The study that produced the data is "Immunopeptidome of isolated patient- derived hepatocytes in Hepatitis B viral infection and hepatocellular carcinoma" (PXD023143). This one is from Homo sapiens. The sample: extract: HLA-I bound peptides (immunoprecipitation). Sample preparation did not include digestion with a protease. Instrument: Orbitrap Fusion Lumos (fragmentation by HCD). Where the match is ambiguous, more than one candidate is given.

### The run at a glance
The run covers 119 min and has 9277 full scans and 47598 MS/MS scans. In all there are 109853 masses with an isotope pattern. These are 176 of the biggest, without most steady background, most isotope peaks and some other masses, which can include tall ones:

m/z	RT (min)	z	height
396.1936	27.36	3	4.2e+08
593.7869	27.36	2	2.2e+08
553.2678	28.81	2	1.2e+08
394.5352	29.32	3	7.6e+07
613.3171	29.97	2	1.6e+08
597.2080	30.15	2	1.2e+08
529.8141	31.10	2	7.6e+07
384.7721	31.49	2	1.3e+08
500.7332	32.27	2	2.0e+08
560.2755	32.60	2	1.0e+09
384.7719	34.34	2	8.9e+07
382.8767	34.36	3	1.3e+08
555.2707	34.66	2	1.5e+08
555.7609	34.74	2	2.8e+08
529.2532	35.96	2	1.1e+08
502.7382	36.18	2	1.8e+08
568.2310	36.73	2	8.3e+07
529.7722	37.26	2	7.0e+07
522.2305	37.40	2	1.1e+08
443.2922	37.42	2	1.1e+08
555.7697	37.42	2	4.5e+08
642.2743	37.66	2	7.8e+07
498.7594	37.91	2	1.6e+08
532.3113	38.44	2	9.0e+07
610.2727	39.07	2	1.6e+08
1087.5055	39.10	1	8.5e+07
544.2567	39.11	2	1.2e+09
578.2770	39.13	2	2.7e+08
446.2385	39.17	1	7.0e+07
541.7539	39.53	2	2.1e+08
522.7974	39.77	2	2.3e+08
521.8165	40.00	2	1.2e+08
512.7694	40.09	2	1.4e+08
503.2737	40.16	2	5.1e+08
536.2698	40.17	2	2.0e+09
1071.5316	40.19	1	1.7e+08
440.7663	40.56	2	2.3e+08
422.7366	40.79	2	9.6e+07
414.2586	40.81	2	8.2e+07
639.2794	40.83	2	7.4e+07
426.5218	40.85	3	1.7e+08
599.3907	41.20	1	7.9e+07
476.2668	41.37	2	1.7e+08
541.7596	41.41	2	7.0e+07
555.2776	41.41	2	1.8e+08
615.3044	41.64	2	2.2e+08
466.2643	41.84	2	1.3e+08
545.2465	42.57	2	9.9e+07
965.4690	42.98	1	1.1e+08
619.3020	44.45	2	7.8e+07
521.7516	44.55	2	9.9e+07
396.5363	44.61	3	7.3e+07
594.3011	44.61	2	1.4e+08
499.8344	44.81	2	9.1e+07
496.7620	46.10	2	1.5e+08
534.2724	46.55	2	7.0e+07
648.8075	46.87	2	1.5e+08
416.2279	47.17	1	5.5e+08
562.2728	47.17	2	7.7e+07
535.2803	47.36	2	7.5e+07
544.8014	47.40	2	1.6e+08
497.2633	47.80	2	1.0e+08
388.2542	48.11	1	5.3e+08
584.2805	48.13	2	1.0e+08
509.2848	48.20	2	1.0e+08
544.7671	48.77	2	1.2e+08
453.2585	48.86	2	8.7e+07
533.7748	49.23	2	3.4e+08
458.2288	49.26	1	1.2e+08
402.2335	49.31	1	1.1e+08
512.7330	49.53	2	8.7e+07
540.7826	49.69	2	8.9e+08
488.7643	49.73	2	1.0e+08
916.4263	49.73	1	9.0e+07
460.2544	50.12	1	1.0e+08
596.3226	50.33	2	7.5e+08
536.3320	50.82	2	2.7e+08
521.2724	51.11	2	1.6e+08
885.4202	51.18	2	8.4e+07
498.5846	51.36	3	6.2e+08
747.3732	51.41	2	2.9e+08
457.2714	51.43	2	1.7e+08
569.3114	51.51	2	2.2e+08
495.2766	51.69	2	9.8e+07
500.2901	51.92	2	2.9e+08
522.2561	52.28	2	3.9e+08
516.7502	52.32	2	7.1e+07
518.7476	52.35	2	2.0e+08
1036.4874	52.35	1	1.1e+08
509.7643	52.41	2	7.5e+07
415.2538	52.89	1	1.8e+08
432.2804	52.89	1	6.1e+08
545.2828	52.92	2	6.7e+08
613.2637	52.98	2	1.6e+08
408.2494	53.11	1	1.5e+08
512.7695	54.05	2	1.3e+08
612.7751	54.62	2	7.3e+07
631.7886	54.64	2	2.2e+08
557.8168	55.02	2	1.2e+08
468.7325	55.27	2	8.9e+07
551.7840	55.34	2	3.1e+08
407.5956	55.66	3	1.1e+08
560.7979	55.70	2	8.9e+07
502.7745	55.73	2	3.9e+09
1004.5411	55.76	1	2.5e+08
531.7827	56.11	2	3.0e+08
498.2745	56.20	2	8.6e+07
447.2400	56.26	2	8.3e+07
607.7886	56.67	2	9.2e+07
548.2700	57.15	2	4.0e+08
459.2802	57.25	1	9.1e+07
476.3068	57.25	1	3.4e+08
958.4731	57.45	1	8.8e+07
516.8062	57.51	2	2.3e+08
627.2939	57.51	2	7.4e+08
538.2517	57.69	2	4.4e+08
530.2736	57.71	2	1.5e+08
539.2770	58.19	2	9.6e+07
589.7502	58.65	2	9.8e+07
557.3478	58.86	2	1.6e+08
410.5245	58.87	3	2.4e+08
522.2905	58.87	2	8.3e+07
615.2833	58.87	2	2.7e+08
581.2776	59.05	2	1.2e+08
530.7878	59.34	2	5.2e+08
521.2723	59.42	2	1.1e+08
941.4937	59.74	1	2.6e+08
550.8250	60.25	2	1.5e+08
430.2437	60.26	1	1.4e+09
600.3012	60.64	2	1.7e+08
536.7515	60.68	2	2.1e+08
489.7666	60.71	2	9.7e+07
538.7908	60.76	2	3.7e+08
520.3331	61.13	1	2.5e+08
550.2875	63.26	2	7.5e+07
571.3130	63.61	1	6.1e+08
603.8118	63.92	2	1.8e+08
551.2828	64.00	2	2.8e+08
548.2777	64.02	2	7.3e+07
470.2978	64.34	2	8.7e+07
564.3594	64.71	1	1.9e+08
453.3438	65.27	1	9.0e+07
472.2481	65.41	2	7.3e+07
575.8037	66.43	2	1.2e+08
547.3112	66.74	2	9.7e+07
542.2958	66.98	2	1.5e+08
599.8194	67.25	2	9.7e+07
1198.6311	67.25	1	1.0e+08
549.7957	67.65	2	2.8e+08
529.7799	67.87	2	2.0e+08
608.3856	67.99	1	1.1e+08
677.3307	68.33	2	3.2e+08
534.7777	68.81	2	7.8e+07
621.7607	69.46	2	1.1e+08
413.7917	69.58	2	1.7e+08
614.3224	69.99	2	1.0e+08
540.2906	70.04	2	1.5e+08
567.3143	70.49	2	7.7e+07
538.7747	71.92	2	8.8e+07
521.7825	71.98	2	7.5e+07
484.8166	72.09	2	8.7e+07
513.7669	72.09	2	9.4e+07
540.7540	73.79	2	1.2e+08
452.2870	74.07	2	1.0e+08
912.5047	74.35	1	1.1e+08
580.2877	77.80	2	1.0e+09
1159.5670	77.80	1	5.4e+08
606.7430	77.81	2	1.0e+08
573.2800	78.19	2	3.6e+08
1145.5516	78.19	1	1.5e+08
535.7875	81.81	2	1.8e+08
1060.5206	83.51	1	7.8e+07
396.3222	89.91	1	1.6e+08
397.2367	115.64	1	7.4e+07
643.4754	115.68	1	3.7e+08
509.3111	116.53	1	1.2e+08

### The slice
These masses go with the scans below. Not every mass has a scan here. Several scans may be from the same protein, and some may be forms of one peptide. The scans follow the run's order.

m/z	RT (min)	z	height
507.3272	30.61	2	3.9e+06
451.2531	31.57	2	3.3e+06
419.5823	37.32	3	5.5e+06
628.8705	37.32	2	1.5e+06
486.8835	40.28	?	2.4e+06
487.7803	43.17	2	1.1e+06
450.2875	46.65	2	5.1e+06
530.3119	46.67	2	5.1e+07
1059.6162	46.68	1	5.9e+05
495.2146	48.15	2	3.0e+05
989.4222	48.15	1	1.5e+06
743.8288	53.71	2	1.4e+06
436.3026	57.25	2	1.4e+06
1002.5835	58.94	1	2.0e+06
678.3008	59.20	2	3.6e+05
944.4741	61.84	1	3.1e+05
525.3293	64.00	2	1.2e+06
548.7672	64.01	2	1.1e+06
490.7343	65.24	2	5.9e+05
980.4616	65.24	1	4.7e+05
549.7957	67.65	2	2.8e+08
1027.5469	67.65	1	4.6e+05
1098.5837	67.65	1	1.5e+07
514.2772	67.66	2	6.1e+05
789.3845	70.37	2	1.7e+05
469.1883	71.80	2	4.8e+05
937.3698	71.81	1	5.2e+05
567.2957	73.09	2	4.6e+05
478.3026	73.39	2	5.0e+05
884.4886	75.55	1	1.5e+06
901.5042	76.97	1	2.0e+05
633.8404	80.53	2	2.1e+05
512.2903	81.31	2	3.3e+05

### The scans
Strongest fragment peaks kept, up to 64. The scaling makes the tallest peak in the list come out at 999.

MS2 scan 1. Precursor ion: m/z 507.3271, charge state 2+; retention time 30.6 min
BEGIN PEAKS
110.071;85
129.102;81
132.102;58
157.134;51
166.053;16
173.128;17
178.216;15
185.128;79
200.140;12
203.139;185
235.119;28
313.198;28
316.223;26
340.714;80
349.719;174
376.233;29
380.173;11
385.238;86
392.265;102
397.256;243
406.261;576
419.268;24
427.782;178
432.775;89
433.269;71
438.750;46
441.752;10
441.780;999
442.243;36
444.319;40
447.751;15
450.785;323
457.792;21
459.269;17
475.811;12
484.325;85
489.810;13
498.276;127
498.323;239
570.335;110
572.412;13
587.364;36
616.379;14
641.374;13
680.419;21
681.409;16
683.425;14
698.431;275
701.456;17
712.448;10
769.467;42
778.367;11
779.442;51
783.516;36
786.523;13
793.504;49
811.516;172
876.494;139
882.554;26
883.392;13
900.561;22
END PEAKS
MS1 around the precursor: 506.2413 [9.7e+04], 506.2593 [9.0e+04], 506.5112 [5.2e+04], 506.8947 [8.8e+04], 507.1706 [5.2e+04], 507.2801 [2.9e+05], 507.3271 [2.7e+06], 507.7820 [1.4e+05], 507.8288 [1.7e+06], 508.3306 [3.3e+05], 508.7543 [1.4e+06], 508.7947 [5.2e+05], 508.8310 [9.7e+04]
Suggested sequence: VGREKKLAL (0.99)
Source protein: Melanoma inhibitory activity protein 2 (MIA2, Q96PC5)
Fragment matches:
- y1, 132.102
- y2, 203.139
- y3, 316.223
- y4, 444.319
- y5, 572.412
- y6, 701.456
- y8++, 457.792
- b3, 313.198
- b4, 442.243
- b5, 570.335
- b6, 698.431
- b6++, 349.719
- b7, 811.516
- b7++, 406.261
- b8, 882.554
- b8++, 441.780
- y2-H2O, 185.128
- b6-H2O, 680.419
- b6-NH3, 681.409
- b6-H2O++, 340.714
- b7-H2O, 793.504
- b7-H2O++, 397.256
- b8-H2O++, 432.775
- b8-NH3++, 433.269
- a2, 129.102
- a7, 783.516
- precursor-H2O++, 498.323

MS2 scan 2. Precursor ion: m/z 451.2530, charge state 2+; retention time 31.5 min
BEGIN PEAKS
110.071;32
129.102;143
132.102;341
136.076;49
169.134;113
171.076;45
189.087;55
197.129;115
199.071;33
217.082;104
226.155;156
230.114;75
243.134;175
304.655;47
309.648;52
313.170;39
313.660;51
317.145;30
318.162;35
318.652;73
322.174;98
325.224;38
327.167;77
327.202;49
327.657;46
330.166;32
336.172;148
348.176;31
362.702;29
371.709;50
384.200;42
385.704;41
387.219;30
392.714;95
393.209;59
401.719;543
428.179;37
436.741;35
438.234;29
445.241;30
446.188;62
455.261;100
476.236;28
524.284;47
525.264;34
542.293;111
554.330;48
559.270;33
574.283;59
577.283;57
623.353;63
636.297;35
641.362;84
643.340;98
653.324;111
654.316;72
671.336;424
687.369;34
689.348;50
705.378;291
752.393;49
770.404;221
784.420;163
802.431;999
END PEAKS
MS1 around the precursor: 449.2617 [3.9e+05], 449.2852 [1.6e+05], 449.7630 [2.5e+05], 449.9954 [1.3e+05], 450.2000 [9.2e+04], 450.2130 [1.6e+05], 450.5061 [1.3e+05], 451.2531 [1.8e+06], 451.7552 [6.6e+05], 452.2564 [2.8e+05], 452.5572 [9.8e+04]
Suggested sequence: VPKTQSEL (0.99)
Source protein: Melanoma inhibitory activity protein 2 (MIA2, Q96PC5)
Fragment matches:
- y1, 132.102
- y3, 348.176
- y4, 476.236
- y5, 577.283
- y6, 705.378
- y7, 802.431
- y7++, 401.719
- b2, 197.129
- b3, 325.224
- b5, 554.330
- b6, 641.362
- b7, 770.404
- b7++, 385.704
- y2-H2O, 243.134
- y3-H2O, 330.166
- y5-H2O, 559.270
- y6-H2O, 687.369
- y7-H2O, 784.420
- y7-H2O++, 392.714
- y7-NH3++, 393.209
- b6-H2O, 623.353
- b7-H2O, 752.393
- a2, 169.134
- SE-CO internal, 189.087
- SE-H2O internal, 199.071
- SE internal, 217.082
- PK internal, 226.155
- TQ internal, 230.114
- TQS internal, 317.145
- PKT internal, 327.202
- KTQS internal, 445.241
- TQSE internal, 446.188
- PKTQ internal, 455.261
- PKTQS internal, 542.293
- PKTQSE internal, 671.336

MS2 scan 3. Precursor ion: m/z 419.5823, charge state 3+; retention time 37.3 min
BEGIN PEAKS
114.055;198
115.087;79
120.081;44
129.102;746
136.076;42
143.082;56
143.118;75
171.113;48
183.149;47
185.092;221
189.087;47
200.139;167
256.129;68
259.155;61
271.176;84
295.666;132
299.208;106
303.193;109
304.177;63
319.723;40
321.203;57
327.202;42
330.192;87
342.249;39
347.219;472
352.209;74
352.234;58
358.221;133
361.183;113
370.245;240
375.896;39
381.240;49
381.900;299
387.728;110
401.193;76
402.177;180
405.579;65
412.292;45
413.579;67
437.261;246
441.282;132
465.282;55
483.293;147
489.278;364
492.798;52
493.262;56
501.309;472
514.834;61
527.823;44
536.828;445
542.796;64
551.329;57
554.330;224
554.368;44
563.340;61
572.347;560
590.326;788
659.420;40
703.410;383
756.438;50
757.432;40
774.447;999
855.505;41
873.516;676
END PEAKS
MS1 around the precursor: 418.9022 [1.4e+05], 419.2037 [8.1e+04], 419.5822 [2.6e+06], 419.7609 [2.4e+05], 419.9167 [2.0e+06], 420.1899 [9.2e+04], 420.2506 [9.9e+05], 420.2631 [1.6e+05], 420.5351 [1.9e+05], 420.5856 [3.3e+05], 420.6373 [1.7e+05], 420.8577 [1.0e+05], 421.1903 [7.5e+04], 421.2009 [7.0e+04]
Suggested sequence: [+42.0106]-AAAKVALTKRAD (0.99)
Source protein: Electrogenic aspartate/glutamate antiporter SLC25A13, mitochondrial (SLC25A13, Q9UJS0)
Fragment matches:
- y3, 361.183
- y4, 489.278
- y5, 590.326
- y5++, 295.666
- y6, 703.410
- y6++, 352.209
- y7, 774.447
- y7++, 387.728
- y8, 873.516
- y8++, 437.261
- y9++, 501.309
- y10++, 536.828
- y10+++, 358.221
- y11++, 572.347
- y11+++, 381.900
- b1, 114.055
- b2, 185.092
- b3, 256.129
- b5, 483.293
- b6, 554.330
- y7-H2O, 756.438
- y8-H2O, 855.505
- y9-NH3++, 492.798
- y10-H2O++, 527.823
- y11-H2O++, 563.340
- b5-H2O, 465.282
- precursor-H2O+++, 413.579
- AA-CO internal, 115.087
- AA internal, 143.082
- VA-CO internal, 143.118
- VA internal, 171.113
- AK internal, 200.139
- AAK internal, 271.176
- AKV internal, 299.208
- AAKV internal, 370.245
- KVAL internal, 412.292

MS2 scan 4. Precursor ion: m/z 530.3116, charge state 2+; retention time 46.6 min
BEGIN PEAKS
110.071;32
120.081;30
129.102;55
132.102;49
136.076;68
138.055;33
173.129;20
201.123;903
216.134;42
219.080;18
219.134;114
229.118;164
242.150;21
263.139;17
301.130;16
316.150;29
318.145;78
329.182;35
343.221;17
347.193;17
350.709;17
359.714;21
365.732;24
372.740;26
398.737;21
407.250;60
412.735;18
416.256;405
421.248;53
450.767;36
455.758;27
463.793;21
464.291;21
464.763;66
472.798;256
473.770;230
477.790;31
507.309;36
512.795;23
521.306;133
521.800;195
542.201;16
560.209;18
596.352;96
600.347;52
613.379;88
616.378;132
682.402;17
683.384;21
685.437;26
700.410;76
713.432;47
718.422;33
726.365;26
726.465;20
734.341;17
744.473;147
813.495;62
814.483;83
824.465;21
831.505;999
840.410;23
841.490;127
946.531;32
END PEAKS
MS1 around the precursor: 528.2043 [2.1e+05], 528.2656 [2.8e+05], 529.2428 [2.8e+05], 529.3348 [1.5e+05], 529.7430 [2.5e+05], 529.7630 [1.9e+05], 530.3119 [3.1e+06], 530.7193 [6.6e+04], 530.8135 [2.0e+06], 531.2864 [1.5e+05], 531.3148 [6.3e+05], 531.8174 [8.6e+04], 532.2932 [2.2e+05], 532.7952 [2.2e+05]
Suggested sequence: DISKRIQSL (0.99)
Source protein: Melanoma inhibitory activity protein 2 (MIA2, Q96PC5) (or a close relative)
Fragment matches:
- y1, 132.102
- y2, 219.134
- y3, 347.193
- y5, 616.378
- y6, 744.473
- y6++, 372.740
- y7, 831.505
- y7++, 416.256
- y8++, 472.798
- b2, 229.118
- b3, 316.150
- b5, 600.347
- b6, 713.432
- b7, 841.490
- b7++, 421.248
- b8++, 464.763
- y3-H2O, 329.182
- y6-H2O, 726.465
- y7-H2O, 813.495
- y7-NH3, 814.483
- y7-H2O++, 407.250
- y8-H2O++, 463.793
- b7-NH3, 824.465
- b7-NH3++, 412.735
- b8-H2O++, 455.758
- a2, 201.123
- a6, 685.437
- precursor-H2O++, 521.306
- precursor-NH3++, 521.800
- SK internal, 216.134
- IQ internal, 242.150
- y8-H2O++ iso1, 464.291

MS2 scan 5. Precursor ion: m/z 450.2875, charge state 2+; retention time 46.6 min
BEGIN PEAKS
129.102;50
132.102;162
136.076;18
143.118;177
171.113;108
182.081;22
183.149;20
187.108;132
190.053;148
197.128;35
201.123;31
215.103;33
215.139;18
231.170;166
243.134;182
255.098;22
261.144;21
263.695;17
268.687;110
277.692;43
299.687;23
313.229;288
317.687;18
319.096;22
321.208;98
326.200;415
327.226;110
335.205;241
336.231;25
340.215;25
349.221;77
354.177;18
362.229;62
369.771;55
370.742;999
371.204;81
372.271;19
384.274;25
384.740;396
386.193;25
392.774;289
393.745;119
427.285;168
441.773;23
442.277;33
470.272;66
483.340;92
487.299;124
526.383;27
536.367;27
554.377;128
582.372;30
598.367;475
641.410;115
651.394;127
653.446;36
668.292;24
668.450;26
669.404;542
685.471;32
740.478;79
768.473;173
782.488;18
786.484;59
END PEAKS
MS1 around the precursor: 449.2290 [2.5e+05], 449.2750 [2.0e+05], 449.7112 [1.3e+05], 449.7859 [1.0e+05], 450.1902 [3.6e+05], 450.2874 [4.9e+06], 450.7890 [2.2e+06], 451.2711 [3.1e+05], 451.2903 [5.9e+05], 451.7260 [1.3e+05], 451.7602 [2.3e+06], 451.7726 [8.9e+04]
Suggested sequence: DVRVKAVL (0.99)
Source protein: Phospholipid scramblase 3 (PLSCR3, Q9NRY6)
Fragment matches:
- y1, 132.102
- y2, 231.170
- y6, 685.471
- y7++, 392.774
- b2, 215.103
- b3, 371.204
- b4, 470.272
- b5, 598.367
- b5++, 299.687
- b6, 669.404
- b6++, 335.205
- b7, 768.473
- b7++, 384.740
- y6-NH3, 668.450
- b3-NH3, 354.177
- b6-H2O, 651.394
- b6-H2O++, 326.200
- a2, 187.108
- a4, 442.277
- a6, 641.410
- a7, 740.478
- precursor-NH3++, 441.773
- AV-CO internal, 143.118
- AV internal, 171.113
- RVK internal, 384.274
- VRVK internal, 483.340

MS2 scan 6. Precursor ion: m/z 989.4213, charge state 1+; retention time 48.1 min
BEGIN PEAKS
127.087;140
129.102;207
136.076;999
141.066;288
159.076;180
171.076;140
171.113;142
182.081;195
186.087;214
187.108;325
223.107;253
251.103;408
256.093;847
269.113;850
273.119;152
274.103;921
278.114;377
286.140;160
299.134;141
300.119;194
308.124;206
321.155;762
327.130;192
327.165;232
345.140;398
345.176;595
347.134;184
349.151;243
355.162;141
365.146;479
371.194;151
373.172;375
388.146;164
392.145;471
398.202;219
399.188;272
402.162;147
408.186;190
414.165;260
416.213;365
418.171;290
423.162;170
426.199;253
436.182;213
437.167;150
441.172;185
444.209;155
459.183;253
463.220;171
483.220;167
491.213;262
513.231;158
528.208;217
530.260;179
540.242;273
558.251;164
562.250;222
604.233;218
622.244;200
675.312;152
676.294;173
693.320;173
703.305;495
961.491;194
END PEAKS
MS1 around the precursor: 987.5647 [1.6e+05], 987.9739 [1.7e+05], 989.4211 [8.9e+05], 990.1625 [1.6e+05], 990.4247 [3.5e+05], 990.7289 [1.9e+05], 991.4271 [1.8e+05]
Suggested sequence: GTDVAGGYSY (0.99)
Source protein: Guanine deaminase (GDA, Q9Y2T3)
Fragment matches:
- y1, 182.081
- y2, 269.113
- b2, 159.076
- b3, 274.103
- b4, 373.172
- b5, 444.209
- b7, 558.251
- y2-H2O, 251.103
- y3-H2O, 414.165
- y5-H2O, 528.208
- b5-H2O, 426.199
- b6-H2O, 483.220
- b7-H2O, 540.242
- b8-H2O, 703.305
- a4, 345.176
- a5, 416.213
- a7, 530.260
- AGG internal, 186.087
- GGY internal, 278.114
- DVA internal, 286.140
- GYS internal, 308.124
- AGGY internal, 349.151
- GGYS internal, 365.146
- immonium Y, 136.076

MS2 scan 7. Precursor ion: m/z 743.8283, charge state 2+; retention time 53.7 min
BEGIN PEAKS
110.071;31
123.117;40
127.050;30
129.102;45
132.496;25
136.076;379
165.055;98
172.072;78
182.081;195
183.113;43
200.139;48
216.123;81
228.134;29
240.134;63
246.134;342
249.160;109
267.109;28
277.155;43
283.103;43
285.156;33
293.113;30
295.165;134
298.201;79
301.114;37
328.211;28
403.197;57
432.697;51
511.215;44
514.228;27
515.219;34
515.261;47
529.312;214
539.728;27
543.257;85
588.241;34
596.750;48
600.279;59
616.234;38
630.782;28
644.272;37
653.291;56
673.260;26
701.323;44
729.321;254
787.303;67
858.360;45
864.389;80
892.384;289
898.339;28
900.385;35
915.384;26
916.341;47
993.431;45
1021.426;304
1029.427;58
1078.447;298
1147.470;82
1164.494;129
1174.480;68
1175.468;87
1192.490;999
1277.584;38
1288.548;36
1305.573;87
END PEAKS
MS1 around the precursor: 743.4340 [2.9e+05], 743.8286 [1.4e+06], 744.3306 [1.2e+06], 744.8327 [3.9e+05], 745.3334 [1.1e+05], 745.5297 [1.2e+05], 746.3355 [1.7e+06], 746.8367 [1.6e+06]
Suggested sequence: YLEHGEYEGNLY (0.99)
Source protein: Protein PALS2 (PALS2, Q9NZW5) (or a close relative)
Fragment matches:
- y1, 182.081
- y2, 295.165
- b2, 277.155
- b4, 543.257
- b5, 600.279
- b6, 729.321
- b7, 892.384
- b8, 1021.426
- b8++, 511.215
- b9, 1078.447
- b9++, 539.728
- b10, 1192.490
- b10++, 596.750
- b11, 1305.573
- b11++, 653.291
- b10-H2O, 1174.480
- b10-NH3, 1175.468
- b10-NH3++, 588.241
- b11-NH3, 1288.548
- a2, 249.160
- a4, 515.261
- a6, 701.323
- a7, 864.389
- a8, 993.431
- a10, 1164.494
- a11, 1277.584
- GN internal, 172.072
- NL-CO internal, 200.139
- NL internal, 228.134
- EH internal, 267.109
- EGN-H2O internal, 283.103
- GNL internal, 285.156
- EY internal, 293.113
- EGN internal, 301.114
- immonium H, 110.071
- immonium Y, 136.076

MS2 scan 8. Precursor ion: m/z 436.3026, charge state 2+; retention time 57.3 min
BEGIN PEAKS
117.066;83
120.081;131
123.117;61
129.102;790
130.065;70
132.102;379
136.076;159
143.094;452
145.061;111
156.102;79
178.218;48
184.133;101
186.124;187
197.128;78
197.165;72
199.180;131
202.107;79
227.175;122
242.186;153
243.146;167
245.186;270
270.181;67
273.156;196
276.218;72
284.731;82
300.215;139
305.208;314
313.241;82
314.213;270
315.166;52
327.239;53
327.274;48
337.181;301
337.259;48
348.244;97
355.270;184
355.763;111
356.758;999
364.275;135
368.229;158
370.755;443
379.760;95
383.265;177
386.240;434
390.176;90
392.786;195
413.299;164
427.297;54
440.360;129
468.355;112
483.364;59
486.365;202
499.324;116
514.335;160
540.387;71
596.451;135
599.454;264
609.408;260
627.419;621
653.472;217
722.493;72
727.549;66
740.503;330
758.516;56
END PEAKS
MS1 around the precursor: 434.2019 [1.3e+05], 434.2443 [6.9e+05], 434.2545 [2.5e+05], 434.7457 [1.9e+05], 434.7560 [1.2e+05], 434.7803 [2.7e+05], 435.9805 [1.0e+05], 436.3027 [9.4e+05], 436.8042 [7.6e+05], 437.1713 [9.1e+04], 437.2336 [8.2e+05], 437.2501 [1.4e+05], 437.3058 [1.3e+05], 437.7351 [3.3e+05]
Suggested sequence: SGKIKLLL (0.98)
Source protein: Zinc finger protein AEBP2 (AEBP2, Q6ZN18)
Fragment matches:
- y1, 132.102
- y2, 245.186
- y4, 486.365
- y5, 599.454
- y6, 727.549
- y6++, 364.275
- y7++, 392.786
- b2, 145.061
- b3, 273.156
- b4, 386.240
- b5, 514.335
- b6, 627.419
- b6++, 314.213
- b7, 740.503
- b7++, 370.755
- y2-H2O, 227.175
- y4-H2O, 468.355
- y6-NH3++, 355.763
- b4-H2O, 368.229
- b6-H2O, 609.408
- b6-H2O++, 305.208
- b7-H2O, 722.493
- a2, 117.066
- precursor-H2O++, 427.297
- GK internal, 186.124
- KI internal, 242.186
- IKL internal, 355.270
- KIKL internal, 483.364

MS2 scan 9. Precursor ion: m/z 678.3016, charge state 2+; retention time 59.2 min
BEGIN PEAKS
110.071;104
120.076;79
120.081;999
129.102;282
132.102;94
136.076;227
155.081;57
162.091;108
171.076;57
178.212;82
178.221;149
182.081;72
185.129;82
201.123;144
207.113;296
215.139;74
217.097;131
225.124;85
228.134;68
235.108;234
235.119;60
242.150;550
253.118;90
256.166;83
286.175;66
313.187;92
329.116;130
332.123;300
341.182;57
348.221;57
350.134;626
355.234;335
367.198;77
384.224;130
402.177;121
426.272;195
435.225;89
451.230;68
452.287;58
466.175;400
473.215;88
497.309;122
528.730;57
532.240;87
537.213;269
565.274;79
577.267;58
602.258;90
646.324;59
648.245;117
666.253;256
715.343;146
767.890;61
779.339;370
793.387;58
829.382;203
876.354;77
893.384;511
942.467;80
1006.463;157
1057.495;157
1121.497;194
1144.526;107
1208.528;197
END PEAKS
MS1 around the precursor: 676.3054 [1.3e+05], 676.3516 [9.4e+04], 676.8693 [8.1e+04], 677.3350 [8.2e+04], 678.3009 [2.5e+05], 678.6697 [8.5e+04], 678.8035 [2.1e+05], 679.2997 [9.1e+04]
Suggested sequence: FSDLNLEAHM[+15.9949]Y (0.99)
Source protein: Rab GTPase-activating protein 1-like (RABGAP1L, Q5R372)
Fragment matches:
- y1, 182.081
- y2, 329.116
- y3, 466.175
- y4, 537.213
- y5, 666.253
- y6, 779.339
- y7, 893.384
- y8, 1006.463
- y9, 1121.497
- y10, 1208.528
- b2, 235.108
- b3, 350.134
- b5, 577.267
- y3-CH4SO, 402.177
- y4-CH4SO, 473.215
- y5-CH4SO, 602.258
- y5-H2O, 648.245
- y6-CH4SO, 715.343
- y7-CH4SO, 829.382
- y7-NH3, 876.354
- y8-CH4SO, 942.467
- y9-CH4SO, 1057.495
- y10-CH4SO, 1144.526
- b2-H2O, 217.097
- b3-H2O, 332.123
- a2, 207.113
- LN internal, 228.134
- LEAH internal, 451.230
- immonium H, 110.071
- immonium F, 120.081
- immonium Y, 136.076

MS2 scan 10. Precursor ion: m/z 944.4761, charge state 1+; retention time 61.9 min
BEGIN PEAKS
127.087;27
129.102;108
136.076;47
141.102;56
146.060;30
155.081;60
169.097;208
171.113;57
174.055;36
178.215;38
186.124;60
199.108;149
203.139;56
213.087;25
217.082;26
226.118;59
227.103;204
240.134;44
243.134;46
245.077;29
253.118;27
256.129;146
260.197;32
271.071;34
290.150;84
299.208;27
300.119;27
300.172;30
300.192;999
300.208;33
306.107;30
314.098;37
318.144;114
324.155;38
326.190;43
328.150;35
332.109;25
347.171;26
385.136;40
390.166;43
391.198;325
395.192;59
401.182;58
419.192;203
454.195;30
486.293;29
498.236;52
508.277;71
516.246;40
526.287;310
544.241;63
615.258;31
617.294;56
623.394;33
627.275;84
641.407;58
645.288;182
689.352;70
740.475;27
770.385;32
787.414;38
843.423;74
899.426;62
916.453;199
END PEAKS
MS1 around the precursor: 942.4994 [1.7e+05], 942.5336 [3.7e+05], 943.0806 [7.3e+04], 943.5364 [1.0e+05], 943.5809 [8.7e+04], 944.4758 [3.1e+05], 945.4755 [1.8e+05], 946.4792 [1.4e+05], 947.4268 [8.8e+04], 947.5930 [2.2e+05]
Suggested sequence: TPGYPEPAL (0.99)
Source protein: Phospholipid scramblase 3 (PLSCR3, Q9NRY6)
Fragment matches:
- y2, 203.139
- y3, 300.192
- y5, 526.287
- y6, 689.352
- y8, 843.423
- b2, 199.108
- b3, 256.129
- b4, 419.192
- b5, 516.246
- b6, 645.288
- y5-H2O, 508.277
- b4-H2O, 401.182
- b5-H2O, 498.236
- b6-H2O, 627.275
- a2, 171.113
- a4, 391.198
- a6, 617.294
- PG-CO internal, 127.087
- PA-CO internal, 141.102
- PG internal, 155.081
- PA internal, 169.097
- PE internal, 227.103
- PGY internal, 318.144
- PEP internal, 324.155
- YPE internal, 390.166
- PEPA internal, 395.192
- PGYPE internal, 544.241
- immonium Y, 136.076

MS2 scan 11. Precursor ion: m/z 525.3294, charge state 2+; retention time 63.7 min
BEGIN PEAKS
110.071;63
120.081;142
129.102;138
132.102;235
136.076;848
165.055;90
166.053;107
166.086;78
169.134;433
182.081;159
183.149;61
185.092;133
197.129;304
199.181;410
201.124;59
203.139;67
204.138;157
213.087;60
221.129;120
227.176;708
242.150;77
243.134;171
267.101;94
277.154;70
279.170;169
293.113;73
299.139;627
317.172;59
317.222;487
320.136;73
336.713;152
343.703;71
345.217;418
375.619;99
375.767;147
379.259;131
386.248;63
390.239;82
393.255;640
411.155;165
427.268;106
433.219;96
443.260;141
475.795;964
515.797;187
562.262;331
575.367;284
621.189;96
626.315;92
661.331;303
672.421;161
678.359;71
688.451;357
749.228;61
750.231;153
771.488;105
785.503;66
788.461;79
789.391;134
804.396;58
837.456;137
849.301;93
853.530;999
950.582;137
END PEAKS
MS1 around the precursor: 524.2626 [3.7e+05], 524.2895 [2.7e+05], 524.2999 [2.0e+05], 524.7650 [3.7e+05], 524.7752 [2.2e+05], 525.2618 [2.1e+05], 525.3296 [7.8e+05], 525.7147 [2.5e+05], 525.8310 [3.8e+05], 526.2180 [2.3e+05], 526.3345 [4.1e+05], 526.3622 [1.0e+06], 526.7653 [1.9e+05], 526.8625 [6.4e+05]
Suggested sequence: VPPKLHVLF (0.99)
Source protein: Platelet-activating factor acetylhydrolase (PLA2G7, Q13093)
Fragment matches:
- y1, 166.086
- y2, 279.170
- y7, 853.530
- y7++, 427.268
- y8, 950.582
- y8++, 475.795
- b2, 197.129
- b6, 672.421
- b6++, 336.713
- b7, 771.488
- b7++, 386.248
- a2, 169.134
- PKLHV internal, 575.367
- PKLHVL internal, 688.451
- immonium H, 110.071
- immonium F, 120.081

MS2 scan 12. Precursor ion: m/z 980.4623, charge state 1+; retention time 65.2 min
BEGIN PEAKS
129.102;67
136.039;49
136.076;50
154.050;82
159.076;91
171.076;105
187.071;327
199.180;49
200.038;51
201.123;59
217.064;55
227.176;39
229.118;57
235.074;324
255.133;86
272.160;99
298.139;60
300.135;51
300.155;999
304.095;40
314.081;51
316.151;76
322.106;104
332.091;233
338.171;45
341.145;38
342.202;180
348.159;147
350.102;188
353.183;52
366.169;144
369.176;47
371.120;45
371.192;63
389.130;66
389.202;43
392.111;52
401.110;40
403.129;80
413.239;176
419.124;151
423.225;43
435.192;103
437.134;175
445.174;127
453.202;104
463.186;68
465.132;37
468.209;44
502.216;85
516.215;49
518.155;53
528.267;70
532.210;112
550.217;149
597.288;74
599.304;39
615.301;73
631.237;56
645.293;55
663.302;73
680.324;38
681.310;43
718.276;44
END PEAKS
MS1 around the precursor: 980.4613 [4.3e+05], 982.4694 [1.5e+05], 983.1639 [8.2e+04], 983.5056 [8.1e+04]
Suggested sequence: DALIDSM[+15.9949]SL (0.99)
Source protein: X-ray repair cross-complementing protein 5 (XRCC5, P13010)
Fragment matches:
- y3, 366.169
- y4, 453.202
- y6, 681.310
- b2, 187.071
- b3, 300.155
- b4, 413.239
- b5, 528.267
- b6, 615.301
- y2-H2O, 201.123
- y3-H2O, 348.159
- y4-CH4SO, 389.202
- y4-H2O, 435.192
- y5-H2O, 550.217
- y6-H2O, 663.302
- b6-H2O, 597.288
- a2, 159.076
- a3, 272.160
- IDS-H2O internal, 298.139
- SM[+15.9949]S-H2O internal, 304.095
- IDS internal, 316.151
- SM[+15.9949]S internal, 322.106
- DSM[+15.9949]-H2O internal, 332.091
- LID internal, 342.202
- DSM[+15.9949] internal, 350.102
- DSM[+15.9949]S internal, 437.134
- IDSM[+15.9949] internal, 463.186

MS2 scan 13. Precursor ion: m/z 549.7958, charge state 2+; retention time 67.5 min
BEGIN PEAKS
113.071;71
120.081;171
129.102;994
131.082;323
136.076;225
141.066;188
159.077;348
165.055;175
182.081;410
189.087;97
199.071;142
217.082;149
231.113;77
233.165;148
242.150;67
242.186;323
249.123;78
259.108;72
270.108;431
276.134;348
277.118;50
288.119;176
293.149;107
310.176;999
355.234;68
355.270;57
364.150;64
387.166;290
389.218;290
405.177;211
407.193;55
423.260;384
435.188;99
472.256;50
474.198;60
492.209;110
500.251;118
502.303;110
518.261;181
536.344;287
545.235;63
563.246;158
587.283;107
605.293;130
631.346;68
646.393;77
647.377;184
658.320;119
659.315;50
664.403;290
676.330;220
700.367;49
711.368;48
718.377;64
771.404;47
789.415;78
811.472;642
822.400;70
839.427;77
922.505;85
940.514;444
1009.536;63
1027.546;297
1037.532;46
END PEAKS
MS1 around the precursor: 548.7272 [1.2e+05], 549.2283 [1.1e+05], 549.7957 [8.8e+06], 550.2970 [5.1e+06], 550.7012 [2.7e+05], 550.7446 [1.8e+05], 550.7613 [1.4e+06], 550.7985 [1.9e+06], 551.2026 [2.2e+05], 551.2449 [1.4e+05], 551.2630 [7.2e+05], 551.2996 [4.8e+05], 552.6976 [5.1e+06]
Suggested sequence: ASEFQILKY (0.99)
Source protein: Melanoma inhibitory activity protein 2 (MIA2, Q96PC5)
Fragment matches:
- y1, 182.081
- y2, 310.176
- y3, 423.260
- y4, 536.344
- y5, 664.403
- y6, 811.472
- y7, 940.514
- y8, 1027.546
- b2, 159.077
- b3, 288.119
- b4, 435.188
- b5, 563.246
- b6, 676.330
- b7, 789.415
- y2-NH3, 293.149
- y5-NH3, 647.377
- y7-H2O, 922.505
- y8-H2O, 1009.536
- b2-H2O, 141.066
- b3-H2O, 270.108
- b5-H2O, 545.235
- b6-H2O, 658.320
- b7-H2O, 771.404
- a2, 131.082
- a4, 407.193
- SE-CO internal, 189.087
- SE-H2O internal, 199.071
- SE internal, 217.082
- QI internal, 242.150
- LK internal, 242.186
- EF-CO internal, 249.123
- EF-H2O internal, 259.108
- FQ internal, 276.134
- EF internal, 277.118
- QIL internal, 355.234
- ILK internal, 355.270
- SEF internal, 364.150
- EFQ-H2O internal, 387.166
- EFQ internal, 405.177
- SEFQ internal, 492.209
- FQIL internal, 502.303
- immonium F, 120.081
- immonium Y, 136.076
Looks chimeric with: FIQEIEHAL (2+, m/z 550.29): b3 389.218, b4 518.261, b5 631.346, y6 711.368, y7 839.427

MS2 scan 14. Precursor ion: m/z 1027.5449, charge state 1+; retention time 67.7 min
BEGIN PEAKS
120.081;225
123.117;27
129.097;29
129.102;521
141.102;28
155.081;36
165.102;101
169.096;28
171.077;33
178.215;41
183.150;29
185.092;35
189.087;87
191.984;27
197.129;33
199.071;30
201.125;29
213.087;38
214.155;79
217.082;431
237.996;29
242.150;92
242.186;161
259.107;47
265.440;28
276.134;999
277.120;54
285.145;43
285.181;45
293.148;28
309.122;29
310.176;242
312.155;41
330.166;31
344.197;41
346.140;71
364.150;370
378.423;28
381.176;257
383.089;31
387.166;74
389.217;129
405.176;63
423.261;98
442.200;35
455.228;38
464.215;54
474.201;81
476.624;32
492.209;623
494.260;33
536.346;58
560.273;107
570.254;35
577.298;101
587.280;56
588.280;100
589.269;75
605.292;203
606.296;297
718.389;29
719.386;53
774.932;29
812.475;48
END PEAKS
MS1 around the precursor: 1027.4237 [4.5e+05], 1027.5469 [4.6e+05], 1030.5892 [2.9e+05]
Against scan 13, the neutral mass is about 71.04 Da lighter. Recurring here: scan 13's y2, y3 and y4. Moved by the same mass: scan 13's b3 to 217.082 (b2 here), b4 to 364.150 (b3 here), b5 to 492.209 (b4 here), b6 to 605.292 (b5 here).
Suggested sequence: SEFQILKY (0.99)
Source protein: Melanoma inhibitory activity protein 2 (MIA2, Q96PC5)
Fragment matches:
- y2, 310.176
- y3, 423.261
- y4, 536.346
- b2, 217.082
- b3, 364.150
- b4, 492.209
- b5, 605.292
- b4-H2O, 474.201
- b5-H2O, 587.280
- a2, 189.087
- a4, 464.215
- a5, 577.298
- EFQ-H2O internal, 387.166
- FQI internal, 389.217
- EFQ internal, 405.176
- immonium F, 120.081

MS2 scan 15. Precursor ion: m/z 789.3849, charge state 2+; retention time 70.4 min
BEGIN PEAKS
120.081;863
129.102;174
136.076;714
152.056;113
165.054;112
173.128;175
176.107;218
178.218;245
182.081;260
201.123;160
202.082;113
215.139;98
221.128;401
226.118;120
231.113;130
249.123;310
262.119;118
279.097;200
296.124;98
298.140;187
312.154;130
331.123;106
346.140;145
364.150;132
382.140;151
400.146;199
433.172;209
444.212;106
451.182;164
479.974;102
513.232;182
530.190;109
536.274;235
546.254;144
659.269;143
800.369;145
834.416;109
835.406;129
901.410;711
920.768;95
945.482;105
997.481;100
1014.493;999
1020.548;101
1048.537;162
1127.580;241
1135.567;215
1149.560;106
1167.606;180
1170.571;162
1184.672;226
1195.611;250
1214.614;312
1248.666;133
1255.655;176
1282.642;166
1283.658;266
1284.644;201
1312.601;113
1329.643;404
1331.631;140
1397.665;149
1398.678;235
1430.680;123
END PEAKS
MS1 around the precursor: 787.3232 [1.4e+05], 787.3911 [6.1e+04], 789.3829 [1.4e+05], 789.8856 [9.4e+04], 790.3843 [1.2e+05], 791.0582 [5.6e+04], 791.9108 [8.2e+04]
Suggested sequence: FTDSLITRNFSNY (0.99)
Source protein: Geranylgeranyl transferase type-2 subunit alpha (RABGGTA, Q92696)
Fragment matches:
- y1, 182.081
- y2, 296.124
- y6, 800.369
- y7, 901.410
- y8, 1014.493
- y9, 1127.580
- y10, 1214.614
- y11, 1329.643
- y12, 1430.680
- b2, 249.123
- b3, 364.150
- b4, 451.182
- b9, 1048.537
- b10, 1195.611
- b11, 1282.642
- y2-NH3, 279.097
- y8-NH3, 997.481
- b2-H2O, 231.113
- b3-H2O, 346.140
- b4-H2O, 433.172
- b5-H2O, 546.254
- a2, 221.128
- a9, 1020.548
- SL-CO internal, 173.128
- SL internal, 201.123
- SN internal, 202.082
- IT internal, 215.139
- NF internal, 262.119
- immonium F, 120.081
- immonium Y, 136.076

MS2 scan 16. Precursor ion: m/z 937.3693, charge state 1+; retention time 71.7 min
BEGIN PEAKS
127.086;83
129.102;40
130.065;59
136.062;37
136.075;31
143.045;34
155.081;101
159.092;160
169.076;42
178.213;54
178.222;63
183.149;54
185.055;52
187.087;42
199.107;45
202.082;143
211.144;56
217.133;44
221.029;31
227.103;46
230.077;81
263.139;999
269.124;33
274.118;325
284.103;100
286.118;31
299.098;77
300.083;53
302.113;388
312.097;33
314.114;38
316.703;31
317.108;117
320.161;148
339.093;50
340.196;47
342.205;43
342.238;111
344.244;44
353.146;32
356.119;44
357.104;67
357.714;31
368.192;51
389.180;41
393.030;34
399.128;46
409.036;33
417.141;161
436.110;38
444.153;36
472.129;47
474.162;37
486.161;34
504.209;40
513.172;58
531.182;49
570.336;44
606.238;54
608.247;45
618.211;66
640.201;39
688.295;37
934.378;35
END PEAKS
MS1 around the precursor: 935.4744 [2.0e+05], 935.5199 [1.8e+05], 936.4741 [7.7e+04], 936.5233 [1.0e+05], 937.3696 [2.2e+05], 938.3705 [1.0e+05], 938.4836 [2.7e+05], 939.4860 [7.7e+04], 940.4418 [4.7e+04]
Suggested sequence: DWDNSGPF (0.99)
Source protein: Protein PALS2 (PALS2, Q9NZW5)
Fragment matches:
- y2, 263.139
- y3, 320.161
- b2, 302.113
- b3, 417.141
- b4, 531.182
- b5, 618.211
- y4-H2O, 389.180
- y5-NH3, 504.209
- b4-H2O, 513.172
- a2, 274.118
- GP-CO internal, 127.086
- GP internal, 155.081
- NS internal, 202.082
- DN internal, 230.077
- DNS-H2O internal, 299.098
- DNS internal, 317.108
- immonium W, 159.092

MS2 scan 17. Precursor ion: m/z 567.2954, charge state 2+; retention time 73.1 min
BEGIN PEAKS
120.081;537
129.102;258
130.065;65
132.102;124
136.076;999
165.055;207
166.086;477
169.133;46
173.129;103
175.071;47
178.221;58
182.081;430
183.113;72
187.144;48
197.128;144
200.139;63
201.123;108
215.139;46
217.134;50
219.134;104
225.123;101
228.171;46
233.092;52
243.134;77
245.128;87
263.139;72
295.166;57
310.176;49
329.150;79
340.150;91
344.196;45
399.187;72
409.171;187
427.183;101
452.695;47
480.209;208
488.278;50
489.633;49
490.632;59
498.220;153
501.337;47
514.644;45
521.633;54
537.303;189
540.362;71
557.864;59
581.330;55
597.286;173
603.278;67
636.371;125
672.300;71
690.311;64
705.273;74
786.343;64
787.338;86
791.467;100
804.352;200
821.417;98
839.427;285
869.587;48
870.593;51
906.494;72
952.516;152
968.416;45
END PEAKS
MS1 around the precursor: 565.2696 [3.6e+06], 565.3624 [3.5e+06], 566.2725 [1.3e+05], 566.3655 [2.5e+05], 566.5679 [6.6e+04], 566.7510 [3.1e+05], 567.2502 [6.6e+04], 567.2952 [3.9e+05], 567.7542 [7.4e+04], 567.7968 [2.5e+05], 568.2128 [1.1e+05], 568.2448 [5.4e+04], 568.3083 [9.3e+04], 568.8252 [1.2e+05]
Suggested sequence: [-17.0265]-QLDSAVKNLY (0.99)
Source protein: Zinc finger protein 215 (ZNF215, Q9UL58)
Fragment matches:
- y1, 182.081
- y2, 295.166
- y4, 537.303
- y5, 636.371
- b2, 225.123
- b3, 340.150
- b4, 427.183
- b5, 498.220
- b6, 597.286
- b8, 839.427
- b9, 952.516
- y5-NH3++, 310.176
- b4-H2O, 409.171
- b5-H2O, 480.209
- b8-H2O, 821.417
- a2, 197.128
- a4, 399.187
- VK internal, 228.171
- immonium Y, 136.076

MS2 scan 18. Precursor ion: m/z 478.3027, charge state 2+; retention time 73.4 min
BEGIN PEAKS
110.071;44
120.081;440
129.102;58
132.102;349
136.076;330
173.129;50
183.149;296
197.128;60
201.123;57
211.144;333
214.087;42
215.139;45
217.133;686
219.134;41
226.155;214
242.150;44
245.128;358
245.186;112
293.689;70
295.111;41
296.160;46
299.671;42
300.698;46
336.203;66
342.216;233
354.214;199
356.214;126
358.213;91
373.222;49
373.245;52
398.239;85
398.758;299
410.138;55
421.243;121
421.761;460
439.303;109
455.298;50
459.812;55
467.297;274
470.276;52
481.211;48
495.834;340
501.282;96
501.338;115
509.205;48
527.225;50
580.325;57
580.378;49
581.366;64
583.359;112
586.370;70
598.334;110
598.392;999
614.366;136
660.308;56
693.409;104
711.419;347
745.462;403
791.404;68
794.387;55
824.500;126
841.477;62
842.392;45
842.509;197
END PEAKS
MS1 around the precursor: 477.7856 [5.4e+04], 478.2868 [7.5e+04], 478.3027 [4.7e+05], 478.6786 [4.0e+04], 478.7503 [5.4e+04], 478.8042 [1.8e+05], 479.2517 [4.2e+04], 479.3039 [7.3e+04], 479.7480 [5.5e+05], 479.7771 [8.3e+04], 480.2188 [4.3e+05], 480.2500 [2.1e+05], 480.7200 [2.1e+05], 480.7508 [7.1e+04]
Suggested sequence: LPFPKQIL (0.99)
Source protein: Melanoma inhibitory activity protein 2 (MIA2, Q96PC5)
Fragment matches:
- y1, 132.102
- y2, 245.186
- y3, 373.245
- y4, 501.338
- y5, 598.392
- y6, 745.462
- y7, 842.509
- y7++, 421.761
- b2, 211.144
- b3, 358.213
- b5, 583.359
- b6, 711.419
- b6++, 356.214
- b7, 824.500
- y5-NH3, 581.366
- b6-H2O, 693.409
- a2, 183.149
- PF-CO internal, 217.133
- PK internal, 226.155
- QI internal, 242.150
- PF internal, 245.128
- PKQ internal, 354.214
- FPK internal, 373.222
- PKQI internal, 467.297
- PFPK internal, 470.276
- FPKQ internal, 501.282
- PFPKQ internal, 598.334
- immonium F, 120.081

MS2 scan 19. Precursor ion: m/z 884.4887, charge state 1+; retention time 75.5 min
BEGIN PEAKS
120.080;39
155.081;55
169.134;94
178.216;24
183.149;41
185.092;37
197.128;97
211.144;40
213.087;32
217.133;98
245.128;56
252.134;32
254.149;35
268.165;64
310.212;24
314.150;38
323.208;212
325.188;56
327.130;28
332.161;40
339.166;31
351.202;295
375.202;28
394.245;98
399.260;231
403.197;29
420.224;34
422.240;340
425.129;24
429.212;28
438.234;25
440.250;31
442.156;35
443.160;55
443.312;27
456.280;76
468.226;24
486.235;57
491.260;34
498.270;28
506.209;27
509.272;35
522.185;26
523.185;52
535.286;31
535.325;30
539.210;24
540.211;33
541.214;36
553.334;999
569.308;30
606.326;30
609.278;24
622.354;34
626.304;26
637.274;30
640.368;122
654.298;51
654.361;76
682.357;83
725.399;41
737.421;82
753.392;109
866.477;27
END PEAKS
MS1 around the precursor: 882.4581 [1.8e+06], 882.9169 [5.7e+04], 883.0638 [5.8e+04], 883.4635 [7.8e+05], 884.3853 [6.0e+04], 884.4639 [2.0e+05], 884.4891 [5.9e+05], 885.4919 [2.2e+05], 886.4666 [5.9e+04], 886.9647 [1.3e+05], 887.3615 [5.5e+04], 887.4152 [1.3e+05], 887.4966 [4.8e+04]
Suggested sequence: FPSPGPVAL (0.99)
Source protein: Phospholipid scramblase 3 (PLSCR3, Q9NRY6)
Fragment matches:
- y4, 399.260
- y5, 456.280
- y6, 553.334
- y7, 640.368
- y8, 737.421
- b2, 245.128
- b3, 332.161
- b4, 429.212
- b5, 486.235
- b7, 682.357
- b8, 753.392
- y7-H2O, 622.354
- b5-H2O, 468.226
- a2, 217.133
- a7, 654.361
- a8, 725.399
- precursor-H2O, 866.477
- PG internal, 155.081
- PV-CO internal, 169.134
- PS internal, 185.092
- PV internal, 197.128
- PGP internal, 252.134
- GPV internal, 254.149
- PVA internal, 268.165
- GPVA internal, 325.188
- PSPG internal, 339.166
- PGPV internal, 351.202
- PGPVA internal, 422.240
- PSPGPV internal, 535.286
- immonium F, 120.080

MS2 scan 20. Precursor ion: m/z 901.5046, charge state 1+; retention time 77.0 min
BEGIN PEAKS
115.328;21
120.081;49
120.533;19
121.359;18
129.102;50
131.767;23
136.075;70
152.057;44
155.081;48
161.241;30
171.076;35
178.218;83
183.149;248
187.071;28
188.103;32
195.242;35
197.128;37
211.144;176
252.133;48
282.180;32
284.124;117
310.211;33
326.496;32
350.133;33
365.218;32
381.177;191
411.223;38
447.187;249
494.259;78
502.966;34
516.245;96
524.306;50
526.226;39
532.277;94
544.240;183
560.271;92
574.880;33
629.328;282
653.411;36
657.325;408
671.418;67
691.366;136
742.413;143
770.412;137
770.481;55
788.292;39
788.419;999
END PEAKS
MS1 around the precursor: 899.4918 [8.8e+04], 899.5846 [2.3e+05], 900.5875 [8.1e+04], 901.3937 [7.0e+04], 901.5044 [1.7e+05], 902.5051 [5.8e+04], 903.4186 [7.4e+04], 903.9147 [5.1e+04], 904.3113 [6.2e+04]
Suggested sequence: LPPGEYIL (0.70); else LPPGEYII (0.20)
Mass alone cannot separate the I and L versions.
Source protein: Calpain-2 catalytic subunit (CAPN2, P17655) (or a close relative)
Fragment matches for the first candidate:
- y6, 691.366
- y7, 788.419
- b2, 211.144
- b4, 365.218
- b5, 494.259
- b6, 657.325
- b7, 770.412
- a2, 183.149
- a6, 629.328
- a7, 742.413
- PG internal, 155.081
- GE internal, 187.071
- PPG internal, 252.133
- PGE internal, 284.124
- GEY internal, 350.133
- PPGE internal, 381.177
- PGEY internal, 447.187
- PPGEY internal, 544.240
- PGEYI internal, 560.271
- immonium Y, 136.075

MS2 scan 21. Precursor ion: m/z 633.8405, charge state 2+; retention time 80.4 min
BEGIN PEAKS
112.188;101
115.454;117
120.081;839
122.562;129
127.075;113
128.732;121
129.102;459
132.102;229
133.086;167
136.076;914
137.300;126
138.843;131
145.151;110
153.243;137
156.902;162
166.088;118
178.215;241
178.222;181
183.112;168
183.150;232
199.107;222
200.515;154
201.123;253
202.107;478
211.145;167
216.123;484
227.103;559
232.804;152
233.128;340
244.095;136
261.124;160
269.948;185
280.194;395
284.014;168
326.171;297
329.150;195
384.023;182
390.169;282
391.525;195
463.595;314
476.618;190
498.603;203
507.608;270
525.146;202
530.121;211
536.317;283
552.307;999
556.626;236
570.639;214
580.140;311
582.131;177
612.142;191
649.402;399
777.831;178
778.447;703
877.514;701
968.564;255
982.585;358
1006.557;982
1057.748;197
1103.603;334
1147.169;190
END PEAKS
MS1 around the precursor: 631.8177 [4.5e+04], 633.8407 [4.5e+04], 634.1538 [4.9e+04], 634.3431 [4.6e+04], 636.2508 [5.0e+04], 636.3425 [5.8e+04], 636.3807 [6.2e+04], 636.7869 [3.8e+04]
Suggested sequence: YPEVEIFRTL (0.99)
Source protein: Histone-lysine N-methyltransferase, H3 lysine-36 specific (NSD1, Q96L73)
Fragment matches:
- y1, 132.102
- y4, 536.317
- y5, 649.402
- y6, 778.447
- y7, 877.514
- y8, 1006.557
- y9, 1103.603
- y9++, 552.307
- b2, 261.124
- b3, 390.169
- a2, 233.128
- PE-CO internal, 199.107
- PE internal, 227.103
- PEV internal, 326.171
- immonium F, 120.081
- immonium Y, 136.076

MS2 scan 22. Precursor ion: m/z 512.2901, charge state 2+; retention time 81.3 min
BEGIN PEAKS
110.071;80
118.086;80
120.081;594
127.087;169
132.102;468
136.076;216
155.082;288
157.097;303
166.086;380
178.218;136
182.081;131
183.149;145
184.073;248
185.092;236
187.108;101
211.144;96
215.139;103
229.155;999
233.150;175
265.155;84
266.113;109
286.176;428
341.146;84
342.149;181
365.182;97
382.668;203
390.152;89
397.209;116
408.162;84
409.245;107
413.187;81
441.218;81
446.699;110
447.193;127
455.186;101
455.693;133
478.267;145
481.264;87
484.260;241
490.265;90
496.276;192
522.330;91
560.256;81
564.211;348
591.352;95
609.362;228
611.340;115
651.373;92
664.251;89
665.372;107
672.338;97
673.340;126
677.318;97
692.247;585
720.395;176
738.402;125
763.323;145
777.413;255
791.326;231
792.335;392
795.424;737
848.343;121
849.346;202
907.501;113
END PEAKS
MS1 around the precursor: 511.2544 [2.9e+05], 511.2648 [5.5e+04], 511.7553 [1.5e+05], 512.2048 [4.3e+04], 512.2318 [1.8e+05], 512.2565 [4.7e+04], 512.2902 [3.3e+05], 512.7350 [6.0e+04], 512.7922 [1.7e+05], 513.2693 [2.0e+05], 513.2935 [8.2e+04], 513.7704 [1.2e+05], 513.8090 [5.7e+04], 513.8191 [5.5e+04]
Suggested sequence: SPPTLLEGPL (0.99)
Source protein: Melanoma inhibitory activity protein 2 (MIA2, Q96PC5)
Fragment matches:
- y1, 132.102
- y2, 229.155
- y3, 286.176
- b2, 185.092
- b5, 496.276
- b6, 609.362
- b7, 738.402
- b8, 795.424
- y2-H2O, 211.144
- y4-H2O, 397.209
- b4-H2O, 365.182
- b5-H2O, 478.267
- b6-H2O, 591.352
- b7-H2O, 720.395
- b8-H2O, 777.413
- a2, 157.097
- PPTL internal, 409.245
- PPTLL internal, 522.330
- PTLLEG internal, 611.340
- PPTLLE internal, 651.373

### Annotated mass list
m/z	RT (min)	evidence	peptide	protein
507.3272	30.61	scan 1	VGREKKLAL	MIA2
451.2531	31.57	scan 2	VPKTQSEL	MIA2
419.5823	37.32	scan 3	[+42.0106]-AAAKVALTKRAD	SLC25A13
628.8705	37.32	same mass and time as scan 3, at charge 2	[+42.0106]-AAAKVALTKRAD	SLC25A13
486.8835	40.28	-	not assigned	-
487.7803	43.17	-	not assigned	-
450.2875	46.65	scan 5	DVRVKAVL	PLSCR3
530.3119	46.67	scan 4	DISKRIQSL	MIA2 (or a close relative)
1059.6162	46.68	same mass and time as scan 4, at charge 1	DISKRIQSL	MIA2 (or a close relative)
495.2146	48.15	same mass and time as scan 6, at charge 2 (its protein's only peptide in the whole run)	GTDVAGGYSY	GDA (rests on one peptide)
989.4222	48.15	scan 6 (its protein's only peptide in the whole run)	GTDVAGGYSY	GDA (rests on one peptide)
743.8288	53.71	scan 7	YLEHGEYEGNLY	PALS2 (or a close relative)
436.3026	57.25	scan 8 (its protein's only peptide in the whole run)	SGKIKLLL	AEBP2 (rests on one peptide)
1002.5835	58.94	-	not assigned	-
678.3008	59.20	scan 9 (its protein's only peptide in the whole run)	FSDLNLEAHM[+15.9949]Y	RABGAP1L (rests on one peptide)
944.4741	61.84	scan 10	TPGYPEPAL	PLSCR3
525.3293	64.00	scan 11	VPPKLHVLF	PLA2G7
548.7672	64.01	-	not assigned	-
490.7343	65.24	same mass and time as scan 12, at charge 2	DALIDSM[+15.9949]SL	XRCC5
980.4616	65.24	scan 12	DALIDSM[+15.9949]SL	XRCC5
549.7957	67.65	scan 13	ASEFQILKY	MIA2
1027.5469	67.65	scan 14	SEFQILKY	MIA2
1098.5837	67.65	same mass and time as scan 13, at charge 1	ASEFQILKY	MIA2
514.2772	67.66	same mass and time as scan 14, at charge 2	SEFQILKY	MIA2
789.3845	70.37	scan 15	FTDSLITRNFSNY	RABGGTA
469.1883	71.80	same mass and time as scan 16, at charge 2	DWDNSGPF	PALS2
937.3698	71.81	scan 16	DWDNSGPF	PALS2
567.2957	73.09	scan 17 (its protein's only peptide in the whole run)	[-17.0265]-QLDSAVKNLY	ZNF215 (rests on one peptide)
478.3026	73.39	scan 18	LPFPKQIL	MIA2
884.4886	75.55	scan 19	FPSPGPVAL	PLSCR3
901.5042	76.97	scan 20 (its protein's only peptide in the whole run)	LPPGEYIL (I or L uncertain)	CAPN2 (or a close relative) (rests on one peptide)
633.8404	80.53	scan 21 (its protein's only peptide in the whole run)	YPEVEIFRTL	NSD1 (rests on one peptide)
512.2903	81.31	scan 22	SPPTLLEGPL	MIA2

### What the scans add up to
- Scans 1, 2, 4, 13, 14, 18 and 22: 7 peptides of Melanoma inhibitory activity protein 2 (MIA2, Q96PC5). These scans cover residues 287-294, 479-486, 598-606, 680-688, 776-784 and 1144-1153 of its 1412 residues. 1 of the peptides could also come from a close relative.
- Scans 5, 10 and 19: 3 peptides of Phospholipid scramblase 3 (PLSCR3, Q9NRY6). These scans cover residues 21-29, 52-60 and 263-270 of its 295 residues.
- Scans 7 and 16: 2 peptides of Protein PALS2 (PALS2, Q9NZW5). These scans cover residues 290-297 and 404-415 of its 540 residues. 1 of the peptides could also come from a close relative.